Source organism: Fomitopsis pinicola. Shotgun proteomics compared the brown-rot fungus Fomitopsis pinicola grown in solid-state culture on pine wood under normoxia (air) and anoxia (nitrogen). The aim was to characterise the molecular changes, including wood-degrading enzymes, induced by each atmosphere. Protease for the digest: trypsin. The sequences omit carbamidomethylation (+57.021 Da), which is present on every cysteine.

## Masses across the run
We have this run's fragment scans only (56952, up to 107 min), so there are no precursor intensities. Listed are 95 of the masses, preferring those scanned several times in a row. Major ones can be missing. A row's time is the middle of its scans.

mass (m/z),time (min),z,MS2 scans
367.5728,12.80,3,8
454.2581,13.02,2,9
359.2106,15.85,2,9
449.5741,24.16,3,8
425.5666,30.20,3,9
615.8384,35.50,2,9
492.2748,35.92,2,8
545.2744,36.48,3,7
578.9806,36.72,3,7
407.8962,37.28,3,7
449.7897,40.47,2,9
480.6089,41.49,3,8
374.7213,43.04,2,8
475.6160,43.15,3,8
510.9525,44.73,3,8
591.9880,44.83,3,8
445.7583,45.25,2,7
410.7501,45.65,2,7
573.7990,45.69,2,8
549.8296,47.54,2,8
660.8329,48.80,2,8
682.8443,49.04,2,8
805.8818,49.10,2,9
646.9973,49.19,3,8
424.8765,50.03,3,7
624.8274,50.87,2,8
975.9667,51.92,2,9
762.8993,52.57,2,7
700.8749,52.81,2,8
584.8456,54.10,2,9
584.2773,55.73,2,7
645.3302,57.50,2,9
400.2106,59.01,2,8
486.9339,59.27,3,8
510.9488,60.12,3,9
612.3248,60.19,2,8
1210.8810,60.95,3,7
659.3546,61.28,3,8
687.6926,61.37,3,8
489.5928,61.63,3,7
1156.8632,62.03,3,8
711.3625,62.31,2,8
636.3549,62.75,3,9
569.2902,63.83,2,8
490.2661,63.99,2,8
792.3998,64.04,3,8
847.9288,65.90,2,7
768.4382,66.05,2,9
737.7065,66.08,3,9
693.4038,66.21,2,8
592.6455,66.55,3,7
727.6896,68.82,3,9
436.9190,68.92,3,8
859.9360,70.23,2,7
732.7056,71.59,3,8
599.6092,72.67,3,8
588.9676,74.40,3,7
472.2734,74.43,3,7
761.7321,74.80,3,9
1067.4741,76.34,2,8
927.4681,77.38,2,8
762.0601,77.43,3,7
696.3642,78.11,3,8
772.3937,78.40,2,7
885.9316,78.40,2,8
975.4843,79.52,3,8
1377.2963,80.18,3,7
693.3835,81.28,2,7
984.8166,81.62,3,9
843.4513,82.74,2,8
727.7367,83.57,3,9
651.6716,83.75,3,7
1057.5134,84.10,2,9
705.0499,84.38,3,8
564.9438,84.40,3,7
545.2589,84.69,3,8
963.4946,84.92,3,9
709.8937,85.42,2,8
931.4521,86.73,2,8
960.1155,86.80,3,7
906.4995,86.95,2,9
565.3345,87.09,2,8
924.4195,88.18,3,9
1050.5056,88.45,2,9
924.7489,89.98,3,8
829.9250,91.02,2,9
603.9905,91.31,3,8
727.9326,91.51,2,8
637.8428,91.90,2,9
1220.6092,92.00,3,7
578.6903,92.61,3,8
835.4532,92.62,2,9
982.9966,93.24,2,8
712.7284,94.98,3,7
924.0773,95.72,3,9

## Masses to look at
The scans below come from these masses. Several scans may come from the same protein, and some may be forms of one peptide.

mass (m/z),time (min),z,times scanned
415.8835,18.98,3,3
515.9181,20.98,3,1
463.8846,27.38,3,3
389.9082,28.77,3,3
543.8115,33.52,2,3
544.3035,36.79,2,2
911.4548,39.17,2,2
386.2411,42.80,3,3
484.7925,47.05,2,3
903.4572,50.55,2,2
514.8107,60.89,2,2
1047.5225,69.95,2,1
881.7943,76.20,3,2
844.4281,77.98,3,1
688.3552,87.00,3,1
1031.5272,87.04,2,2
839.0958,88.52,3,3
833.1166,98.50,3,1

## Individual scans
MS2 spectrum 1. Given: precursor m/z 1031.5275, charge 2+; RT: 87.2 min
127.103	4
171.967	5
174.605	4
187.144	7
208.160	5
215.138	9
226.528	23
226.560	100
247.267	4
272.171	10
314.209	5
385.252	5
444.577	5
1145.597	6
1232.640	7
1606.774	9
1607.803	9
Interpreted peaks: y2 272.17 | y10 1145.60 | y11 1232.64 | y15 1606.77 | b2 215.14 | b3 314.21 | b4 385.25 | a2 187.14
Proposed peptide: TIVAAGGMESMSNAPFLLPR [fairly high]
Source protein: acetyl-CoA C-acetyltransferase (FOMPIDRAFT_1025840, S8DPX5, Fomitopsis schrenkii)

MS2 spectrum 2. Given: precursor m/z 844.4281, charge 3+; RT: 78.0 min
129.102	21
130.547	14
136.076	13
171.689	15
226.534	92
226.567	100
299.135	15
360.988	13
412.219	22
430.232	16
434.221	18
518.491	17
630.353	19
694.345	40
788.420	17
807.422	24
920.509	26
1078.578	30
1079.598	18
Interpreted peaks: y4 434.22 | y6 694.35 | y7 807.42 | y8 920.51 | y10 1078.58 | b5 430.23 | y1-H2O 129.10 | b5-H2O 412.22
Proposed peptide: GGTITPANSSPLNDGASALILM[+15.9949]SAEK [low]
Source protein: acetyl-CoA C-acetyltransferase (FOMPIDRAFT_1025840, S8DPX5, Fomitopsis schrenkii), if the peptide is right

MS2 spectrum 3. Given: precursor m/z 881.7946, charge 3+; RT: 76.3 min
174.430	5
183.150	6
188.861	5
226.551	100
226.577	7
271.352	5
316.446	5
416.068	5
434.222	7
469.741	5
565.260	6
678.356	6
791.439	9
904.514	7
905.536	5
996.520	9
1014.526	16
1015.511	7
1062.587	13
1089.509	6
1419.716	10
Interpreted peaks: y4 434.22 | y5 565.26 | y6 678.36 | y7 791.44 | y8 904.51 | y10 1062.59 | y14 1419.72 | b11 1014.53 | b11-H2O 996.52
Proposed peptide: KGGTITPANSSPLNDGASALILMSAEK [fairly high]
Source protein: acetyl-CoA C-acetyltransferase (FOMPIDRAFT_1025840, S8DPX5, Fomitopsis schrenkii)

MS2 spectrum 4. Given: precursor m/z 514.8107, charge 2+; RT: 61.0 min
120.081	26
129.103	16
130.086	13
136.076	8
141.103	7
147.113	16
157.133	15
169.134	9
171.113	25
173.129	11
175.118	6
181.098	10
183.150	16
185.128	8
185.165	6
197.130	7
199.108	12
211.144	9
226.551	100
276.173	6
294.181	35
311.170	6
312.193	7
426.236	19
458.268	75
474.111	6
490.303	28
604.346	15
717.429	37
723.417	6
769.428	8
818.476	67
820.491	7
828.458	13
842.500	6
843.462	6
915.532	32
Interpreted peaks: y1 147.11 | y2 294.18 | y4 490.30 | y5 604.35 | y6 717.43 | y7 818.48 | y8 915.53 | y8 2+ 458.27 | b2 211.14 | b3 312.19 | y1-H2O 129.10 | y1-NH3 130.09 | y2-H2O 276.17 | a2 183.15 | int PV-CO 169.13 | int PT-CO 171.11 | int PT-H2O 181.10 | int PV 197.13 | int PT 199.11 | int NPV 311.17 | int PTLN 426.24 | imm(F) 120.08
Proposed peptide: IPTLNPVFK [high]
Source protein: acetyl-CoA C-acetyltransferase (FOMPIDRAFT_1025840, S8DPX5, Fomitopsis schrenkii)

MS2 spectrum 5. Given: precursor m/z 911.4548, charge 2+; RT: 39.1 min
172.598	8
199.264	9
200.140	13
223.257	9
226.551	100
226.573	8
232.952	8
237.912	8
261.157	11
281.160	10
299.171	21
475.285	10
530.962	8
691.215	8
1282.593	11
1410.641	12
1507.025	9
Interpreted peaks: y2 261.16 | y4 475.29 | y13 1282.59 | y15 1410.64 | b3 299.17 | b3-H2O 281.16 | a2 200.14
Proposed peptide: QVALGAGM[+15.9949]SSGSDAVTINK [fairly high]
Source protein: acetyl-CoA C-acetyltransferase (FOMPIDRAFT_1025840, S8DPX5, Fomitopsis schrenkii)

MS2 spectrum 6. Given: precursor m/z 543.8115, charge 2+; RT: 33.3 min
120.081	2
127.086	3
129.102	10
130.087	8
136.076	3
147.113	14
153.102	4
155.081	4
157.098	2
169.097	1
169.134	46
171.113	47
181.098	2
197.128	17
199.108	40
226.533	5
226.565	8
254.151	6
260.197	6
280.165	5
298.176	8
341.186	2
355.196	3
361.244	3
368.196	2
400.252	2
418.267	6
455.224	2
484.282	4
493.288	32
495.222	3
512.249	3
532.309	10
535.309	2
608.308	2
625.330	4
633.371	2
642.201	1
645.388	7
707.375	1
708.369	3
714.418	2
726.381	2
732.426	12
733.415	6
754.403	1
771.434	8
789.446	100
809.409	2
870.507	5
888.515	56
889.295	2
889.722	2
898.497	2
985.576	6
Interpreted peaks: y1 147.11 | y2 260.20 | y3 361.24 | y4 418.27 | y5 532.31 | y6 645.39 | y7 732.43 | y8 789.45 | y9 888.52 | y10 985.58 | y10 2+ 493.29 | b2 199.11 | b3 298.18 | b4 355.20 | b8 726.38 | y1-H2O 129.10 | y1-NH3 130.09 | y4-H2O 400.25 | y7-H2O 714.42 | y8-H2O 771.43 | y9-H2O 870.51 | y10-H2O 2+ 484.28 | b2-H2O 181.10 | b3-H2O 280.17 | b8-H2O 708.37 | b9-H2O 809.41 | a2 171.11 | int VG 157.10 | int PV-CO 169.13 | int PV 197.13 | int PVG 254.15
Proposed peptide: TPVGSLNGTLK [high]
Source protein: acetyl-CoA C-acetyltransferase (FOMPIDRAFT_1025840, S8DPX5, Fomitopsis schrenkii)

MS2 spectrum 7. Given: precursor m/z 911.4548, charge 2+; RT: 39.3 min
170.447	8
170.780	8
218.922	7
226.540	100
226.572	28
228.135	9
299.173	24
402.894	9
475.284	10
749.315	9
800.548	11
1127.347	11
Interpreted peaks: y4 475.28 | b2 228.14 | b3 299.17
Proposed peptide: QVALGAGM[+15.9949]SSGSDAVTINK [low]
Source protein: acetyl-CoA C-acetyltransferase (FOMPIDRAFT_1025840, S8DPX5, Fomitopsis schrenkii), if the peptide is right

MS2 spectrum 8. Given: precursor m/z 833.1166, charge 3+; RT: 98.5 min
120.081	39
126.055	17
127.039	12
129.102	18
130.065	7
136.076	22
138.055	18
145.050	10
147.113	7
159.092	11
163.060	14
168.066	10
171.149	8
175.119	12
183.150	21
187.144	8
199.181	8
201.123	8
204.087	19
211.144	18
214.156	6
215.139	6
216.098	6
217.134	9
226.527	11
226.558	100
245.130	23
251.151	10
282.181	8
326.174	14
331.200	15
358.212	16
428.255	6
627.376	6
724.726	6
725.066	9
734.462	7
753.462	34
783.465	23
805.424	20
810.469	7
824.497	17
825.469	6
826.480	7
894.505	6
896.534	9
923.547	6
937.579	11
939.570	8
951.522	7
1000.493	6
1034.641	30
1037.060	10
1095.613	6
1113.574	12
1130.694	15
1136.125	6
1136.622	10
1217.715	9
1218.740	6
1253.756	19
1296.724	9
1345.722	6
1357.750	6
Interpreted peaks: y1 175.12 | y7 753.46 | y8 824.50 | y9 937.58 | y10 1034.64 | y12 1296.72 | a2 171.15 | int PIA 282.18 | int FPI 358.21 | imm(F) 120.08 | imm(Y) 136.08
Proposed peptide: VVSYADAGLDPIDFPIAPTVALPR [fairly high]
Source protein: acetyl-CoA C-acetyltransferase (FOMPIDRAFT_1025840, S8DPX5, Fomitopsis schrenkii)

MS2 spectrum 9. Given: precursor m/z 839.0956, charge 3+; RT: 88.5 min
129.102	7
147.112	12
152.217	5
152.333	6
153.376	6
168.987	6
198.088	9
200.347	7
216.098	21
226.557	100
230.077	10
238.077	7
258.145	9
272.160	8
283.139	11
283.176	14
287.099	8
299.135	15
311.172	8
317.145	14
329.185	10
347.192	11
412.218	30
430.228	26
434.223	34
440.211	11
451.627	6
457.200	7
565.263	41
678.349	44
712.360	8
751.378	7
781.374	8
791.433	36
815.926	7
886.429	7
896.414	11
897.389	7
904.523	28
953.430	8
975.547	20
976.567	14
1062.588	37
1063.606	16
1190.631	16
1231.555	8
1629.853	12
Compared with scan 3, the neutral mass is about 128.10 Da lighter. Recurring here: that scan's y4, y5, y6, y7, y8 and y10. Moved by the same mass: scan 3's b11 to 886.43 (b10 here).
Interpreted peaks: y1 147.11 | y3 347.19 | y4 434.22 | y5 565.26 | y5 2+ 283.14 | y6 678.35 | y7 791.43 | y8 904.52 | y9 975.55 | y10 1062.59 | y12 1190.63 | y16 1629.85 | b3 216.10 | b4 329.19 | b5 430.23 | b8 712.36 | b10 886.43 | y1-H2O 129.10 | y2-H2O 258.15 | b3-H2O 198.09 | b4-H2O 311.17 | b5-H2O 412.22 | b9-H2O 781.37 | int ND 230.08 | int GTI 272.16 | int NDG 287.10 | int PLND 440.21
Proposed peptide: GGTITPANSSPLNDGASALILMSAEK [high]
Source protein: acetyl-CoA C-acetyltransferase (FOMPIDRAFT_1025840, S8DPX5, Fomitopsis schrenkii)

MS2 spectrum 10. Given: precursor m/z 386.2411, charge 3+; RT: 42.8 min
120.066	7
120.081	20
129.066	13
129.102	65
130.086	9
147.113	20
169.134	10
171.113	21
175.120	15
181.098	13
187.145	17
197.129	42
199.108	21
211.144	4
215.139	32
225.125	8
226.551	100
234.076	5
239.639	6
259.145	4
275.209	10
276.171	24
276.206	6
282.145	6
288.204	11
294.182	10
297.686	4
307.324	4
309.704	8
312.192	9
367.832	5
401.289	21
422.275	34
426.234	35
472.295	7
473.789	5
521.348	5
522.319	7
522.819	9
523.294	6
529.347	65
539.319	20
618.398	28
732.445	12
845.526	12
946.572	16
Relative to scan 4, the neutral mass is about 128.09 Da heavier. Recurring here: that scan's b2, b3 and y1. Shifted by that mass: scan 4's y2 to 422.28 (y3 here), y4 to 618.40 (y5 here), y5 to 732.45 (y6 here), y6 to 845.53 (y7 here), y7 to 946.57 (y8 here).
Interpreted peaks: y1 147.11 | y2 275.21 | y3 422.28 | y4 521.35 | y5 618.40 | y5 2+ 309.70 | y6 732.45 | y7 845.53 | y8 946.57 | y8 2+ 473.79 | y9 2+ 522.32 | b2 211.14 | b3 312.19 | b5 539.32 | y1-H2O 129.10 | y1-NH3 130.09 | b3-H2O 294.18 | int PTLN 426.23 | int PVFK 472.30 | imm(F) 120.08 | y9 2+ isotope 522.82
Proposed peptide: IPTLNPVFKK [high]
Source protein: acetyl-CoA C-acetyltransferase (FOMPIDRAFT_1025840, S8DPX5, Fomitopsis schrenkii)

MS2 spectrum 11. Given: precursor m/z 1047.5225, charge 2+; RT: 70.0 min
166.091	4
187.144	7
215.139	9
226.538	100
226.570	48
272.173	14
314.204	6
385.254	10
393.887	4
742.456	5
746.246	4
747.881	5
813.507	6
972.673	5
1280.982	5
Compared with scan 1, the neutral mass is about 31.99 Da heavier. Shared peaks include that scan's b2, b3 and y2.
Interpreted peaks: y2 272.17 | y3 385.25 | y6 742.46 | y7 813.51 | b2 215.14 | b3 314.20 | a2 187.14
Proposed peptide: TIVAAGGM[+15.9949]ESM[+15.9949]SNAPFLLPR [fairly high]
Source protein: acetyl-CoA C-acetyltransferase (FOMPIDRAFT_1025840, S8DPX5, Fomitopsis schrenkii)

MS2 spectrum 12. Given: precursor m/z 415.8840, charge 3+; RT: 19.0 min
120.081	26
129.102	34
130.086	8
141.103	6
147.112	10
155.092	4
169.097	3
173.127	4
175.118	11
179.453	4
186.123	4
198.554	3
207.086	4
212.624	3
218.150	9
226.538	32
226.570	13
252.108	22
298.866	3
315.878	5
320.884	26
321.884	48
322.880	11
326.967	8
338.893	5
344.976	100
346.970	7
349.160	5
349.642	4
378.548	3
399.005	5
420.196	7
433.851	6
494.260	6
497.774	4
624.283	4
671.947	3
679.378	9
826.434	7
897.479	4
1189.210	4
Interpreted peaks: y1 147.11 | y2 218.15 | y4 494.26 | y6 679.38 | y7 826.43 | y8 897.48 | y9 2+ 497.77 | b2 252.11 | b3 349.16 | b4 420.20 | b6 624.28 | y1-H2O 129.10 | y1-NH3 130.09 | imm(F) 120.08
Proposed peptide: HNPAFGKFEAK [high]
Source protein: acetyl-CoA C-acetyltransferase (FOMPIDRAFT_1025840, S8DPX5, Fomitopsis schrenkii)

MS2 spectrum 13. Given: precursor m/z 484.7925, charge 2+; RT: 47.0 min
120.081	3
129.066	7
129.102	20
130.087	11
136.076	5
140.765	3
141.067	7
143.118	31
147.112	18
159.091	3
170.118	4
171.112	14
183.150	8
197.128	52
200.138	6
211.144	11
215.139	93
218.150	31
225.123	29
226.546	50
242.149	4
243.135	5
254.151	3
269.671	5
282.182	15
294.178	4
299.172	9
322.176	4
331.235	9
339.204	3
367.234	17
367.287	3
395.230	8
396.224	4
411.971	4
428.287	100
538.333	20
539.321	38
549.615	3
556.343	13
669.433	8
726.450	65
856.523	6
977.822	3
Interpreted peaks: y1 147.11 | y2 218.15 | y3 331.24 | y4 428.29 | y5 556.34 | y6 669.43 | y7 726.45 | b2 243.14 | y1-H2O 129.10 | y1-NH3 130.09 | y2-H2O 200.14 | y5-NH3 539.32 | b2-H2O 225.12 | b4-H2O 395.23 | a2 215.14 | int LG-CO 143.12 | int LG 171.11 | int PL-CO 183.15 | int PL 211.14 | int LQ 242.15 | int PLA 282.18 | int GLQ 299.17 | int LQP 339.20 | int GLQP 396.22
Proposed peptide: ELGLQPLAK [high]
Source protein: acetyl-CoA C-acetyltransferase (FOMPIDRAFT_1025840, S8DPX5, Fomitopsis schrenkii)

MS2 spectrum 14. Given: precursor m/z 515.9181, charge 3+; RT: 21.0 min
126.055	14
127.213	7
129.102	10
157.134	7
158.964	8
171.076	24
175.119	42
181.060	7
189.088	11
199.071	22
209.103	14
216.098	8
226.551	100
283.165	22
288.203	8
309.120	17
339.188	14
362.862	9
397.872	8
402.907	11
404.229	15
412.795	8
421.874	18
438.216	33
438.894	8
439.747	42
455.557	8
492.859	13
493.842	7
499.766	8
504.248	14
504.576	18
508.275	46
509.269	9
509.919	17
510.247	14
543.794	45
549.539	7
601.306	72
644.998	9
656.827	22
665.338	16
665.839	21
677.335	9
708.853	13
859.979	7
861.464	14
Interpreted peaks: y1 175.12 | y4 2+ 283.17 | y6 2+ 404.23 | y7 2+ 439.75 | y8 2+ 508.28 | y9 2+ 543.79 | y10 2+ 601.31 | y11 2+ 665.34 | y12 2+ 708.85 | y5-NH3 677.34 | y7-NH3 861.46 | y8-NH3 2+ 499.77 | y11-NH3 2+ 656.83 | b2-H2O 199.07 | a2 189.09 | parent-H2O 3+ 509.92 | parent-NH3 3+ 510.25 | int AH 209.10 | int SQ 216.10 | y11 2+ isotope 665.84
Proposed peptide: ESQDAHAIESFRR [high]
Source protein: acetyl-CoA C-acetyltransferase (FOMPIDRAFT_1025840, S8DPX5, Fomitopsis schrenkii)

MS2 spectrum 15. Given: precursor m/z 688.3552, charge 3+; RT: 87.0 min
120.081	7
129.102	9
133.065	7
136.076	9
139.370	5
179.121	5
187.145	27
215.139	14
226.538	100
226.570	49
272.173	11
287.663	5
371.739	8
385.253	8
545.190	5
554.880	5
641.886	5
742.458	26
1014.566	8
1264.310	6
Interpreted peaks: y2 272.17 | y3 385.25 | y6 742.46 | y6 2+ 371.74 | y9 1014.57 | b2 215.14 | a2 187.15 | imm(F) 120.08
Proposed peptide: TIVAAGGMESMSNAPFLLPR isolated at M+1 [fairly high]
Source protein: acetyl-CoA C-acetyltransferase (FOMPIDRAFT_1025840, S8DPX5, Fomitopsis schrenkii)

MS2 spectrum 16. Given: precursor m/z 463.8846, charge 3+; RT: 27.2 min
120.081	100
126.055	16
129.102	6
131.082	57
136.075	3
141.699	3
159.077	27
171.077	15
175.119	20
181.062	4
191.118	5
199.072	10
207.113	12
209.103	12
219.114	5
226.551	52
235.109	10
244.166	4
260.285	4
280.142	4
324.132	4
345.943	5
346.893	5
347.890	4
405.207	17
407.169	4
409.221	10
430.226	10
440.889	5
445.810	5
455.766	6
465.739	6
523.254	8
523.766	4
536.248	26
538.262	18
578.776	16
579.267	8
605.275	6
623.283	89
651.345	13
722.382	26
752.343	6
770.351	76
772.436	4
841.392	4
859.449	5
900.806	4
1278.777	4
Against scan 14, this peptide measures about 156.10 Da lighter. Recurring here: that scan's y1. Moved by the same mass, divided by the ion's charge: scan 14's y8 2+ to 430.23 (y7 2+ here), y9 2+ to 465.74 (y8 2+ here), y10 2+ to 523.25 (y9 2+ here).
Interpreted peaks: y1 175.12 | y3 409.22 | y4 538.26 | y5 651.35 | y6 722.38 | y7 859.45 | y7 2+ 430.23 | y8 2+ 465.74 | y9 2+ 523.25 | y10-NH3 2+ 578.78 | b2-H2O 199.07 | int AHA 280.14 | int DAH 324.13 | imm(F) 120.08
Proposed peptide: ESQDAHAIESFR [high]
Source protein: acetyl-CoA C-acetyltransferase (FOMPIDRAFT_1025840, S8DPX5, Fomitopsis schrenkii)
Probably co-isolated: SAFSMTER/2 at m/z 464.71, with b2 159.08 | y3 405.21 | y4 536.25 | y5 623.28 | y6 770.35 | y7 841.39

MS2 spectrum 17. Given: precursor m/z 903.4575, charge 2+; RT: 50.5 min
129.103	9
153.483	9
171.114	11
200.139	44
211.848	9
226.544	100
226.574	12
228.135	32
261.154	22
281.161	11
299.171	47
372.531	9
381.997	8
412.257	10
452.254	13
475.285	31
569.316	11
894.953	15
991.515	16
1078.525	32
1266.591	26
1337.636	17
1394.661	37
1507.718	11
Against scan 5, the neutral mass is about 15.99 Da lighter. The peaks in common include that scan's b3, y2 and y4. Shifted by that mass: scan 5's y13 to 1266.59, y15 to 1394.66.
Interpreted peaks: y2 261.15 | y4 475.29 | y10 991.52 | y11 1078.53 | y13 1266.59 | y14 1337.64 | y15 1394.66 | y16 1507.72 | b2 228.14 | b3 299.17 | b4 412.26 | y1-H2O 129.10 | b3-H2O 281.16 | b5-NH3 452.25 | a2 200.14 | parent-NH3 2+ 894.95 | int VA 171.11
Proposed peptide: QVALGAGMSSGSDAVTINK [high]
Source protein: acetyl-CoA C-acetyltransferase (FOMPIDRAFT_1025840, S8DPX5, Fomitopsis schrenkii)

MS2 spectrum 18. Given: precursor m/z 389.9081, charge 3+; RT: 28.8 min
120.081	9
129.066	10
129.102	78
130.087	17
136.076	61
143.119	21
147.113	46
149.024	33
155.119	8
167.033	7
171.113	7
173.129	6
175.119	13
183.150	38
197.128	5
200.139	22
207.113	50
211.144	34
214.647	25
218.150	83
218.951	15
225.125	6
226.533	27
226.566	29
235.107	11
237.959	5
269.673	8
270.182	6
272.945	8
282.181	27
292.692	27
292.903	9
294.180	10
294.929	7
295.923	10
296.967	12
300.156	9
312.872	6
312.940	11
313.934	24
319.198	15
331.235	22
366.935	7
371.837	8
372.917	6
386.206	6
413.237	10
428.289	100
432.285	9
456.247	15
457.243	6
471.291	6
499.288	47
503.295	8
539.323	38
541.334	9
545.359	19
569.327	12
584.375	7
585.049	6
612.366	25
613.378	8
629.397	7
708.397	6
Relative to scan 13, this peptide measures about 199.13 Da heavier. The peaks in common include that scan's y1, y2, y3 and y4.
Interpreted peaks: y1 147.11 | y2 218.15 | y3 331.24 | y4 428.29 | y4 2+ 214.65 | b2 200.14 | b5 499.29 | b6 612.37 | y1-H2O 129.10 | y1-NH3 130.09 | y5-NH3 539.32 | a5 471.29 | a6 584.38 | int PLA 282.18 | int ELG 300.16 | int ELGL 413.24
Proposed peptide: AKELGLQPLAK [high]
Source protein: acetyl-CoA C-acetyltransferase (FOMPIDRAFT_1025840, S8DPX5, Fomitopsis schrenkii)

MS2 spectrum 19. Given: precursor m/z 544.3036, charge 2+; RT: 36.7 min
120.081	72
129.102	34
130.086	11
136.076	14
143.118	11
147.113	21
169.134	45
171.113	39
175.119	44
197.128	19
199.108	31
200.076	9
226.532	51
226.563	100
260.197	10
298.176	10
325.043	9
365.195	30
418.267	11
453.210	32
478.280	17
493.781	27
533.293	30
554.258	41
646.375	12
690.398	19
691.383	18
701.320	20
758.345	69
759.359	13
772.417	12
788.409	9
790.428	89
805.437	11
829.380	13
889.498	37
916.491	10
Relative to scan 6, this peptide measures about 0.98 Da heavier. Shared peaks include scan 6's b2, b3, y1, y2 and y4. Moved by the same mass, divided by the ion's charge: scan 6's y5 to 533.29, y6 to 646.38, y8 to 790.43, y9 to 889.50, y10 2+ to 493.78.
Interpreted peaks: y1 147.11 | y2 260.20 | y4 418.27 | y5 533.29 | y6 646.38 | y8 790.43 | y9 889.50 | y10 2+ 493.78 | b2 199.11 | b3 298.18 | y1-H2O 129.10 | y1-NH3 130.09 | y8-H2O 772.42 | a2 171.11
Proposed peptide: TPVGSLN[+0.9840]GTLK [high]
Source protein: acetyl-CoA C-acetyltransferase (FOMPIDRAFT_1025840, S8DPX5, Fomitopsis schrenkii)

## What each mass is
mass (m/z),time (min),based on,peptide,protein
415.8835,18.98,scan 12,HNPAFGKFEAK,acetyl-CoA C-acetyltransferase (S8DPX5)
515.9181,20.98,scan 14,ESQDAHAIESFRR,acetyl-CoA C-acetyltransferase (S8DPX5)
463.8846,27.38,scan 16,ESQDAHAIESFR,acetyl-CoA C-acetyltransferase (S8DPX5)
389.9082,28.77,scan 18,AKELGLQPLAK,acetyl-CoA C-acetyltransferase (S8DPX5)
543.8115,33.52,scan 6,TPVGSLNGTLK,acetyl-CoA C-acetyltransferase (S8DPX5)
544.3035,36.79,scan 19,TPVGSLN[+0.9840]GTLK,acetyl-CoA C-acetyltransferase (S8DPX5)
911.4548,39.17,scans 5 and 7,QVALGAGM[+15.9949]SSGSDAVTINK,acetyl-CoA C-acetyltransferase (S8DPX5)
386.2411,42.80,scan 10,IPTLNPVFKK,acetyl-CoA C-acetyltransferase (S8DPX5)
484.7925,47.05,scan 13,ELGLQPLAK,acetyl-CoA C-acetyltransferase (S8DPX5)
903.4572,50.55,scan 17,QVALGAGMSSGSDAVTINK,acetyl-CoA C-acetyltransferase (S8DPX5)
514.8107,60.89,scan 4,IPTLNPVFK,acetyl-CoA C-acetyltransferase (S8DPX5)
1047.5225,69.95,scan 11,TIVAAGGM[+15.9949]ESM[+15.9949]SNAPFLLPR,acetyl-CoA C-acetyltransferase (S8DPX5)
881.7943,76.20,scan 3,KGGTITPANSSPLNDGASALILMSAEK,acetyl-CoA C-acetyltransferase (S8DPX5)
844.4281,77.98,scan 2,GGTITPANSSPLNDGASALILM[+15.9949]SAEK (uncertain),"acetyl-CoA C-acetyltransferase (S8DPX5), if the peptide is right"
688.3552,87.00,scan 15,TIVAAGGMESMSNAPFLLPR isolated at M+1,acetyl-CoA C-acetyltransferase (S8DPX5)
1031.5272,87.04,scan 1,TIVAAGGMESMSNAPFLLPR,acetyl-CoA C-acetyltransferase (S8DPX5)
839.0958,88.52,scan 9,GGTITPANSSPLNDGASALILMSAEK,acetyl-CoA C-acetyltransferase (S8DPX5)
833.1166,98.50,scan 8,VVSYADAGLDPIDFPIAPTVALPR,acetyl-CoA C-acetyltransferase (S8DPX5)

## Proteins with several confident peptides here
- Scans 1, 3, 4, 5, 6, 8, 9, 10, 11, 12, 13, 14, 15, 16, 17, 18 and 19: 13 peptides of acetyl-CoA C-acetyltransferase (FOMPIDRAFT_1025840, S8DPX5, Fomitopsis schrenkii). These scans cover residues 40-50, 96-114, 136-166, 199-211 and 253-323 of its 415 residues. Scans 2 and 7 may belong here too.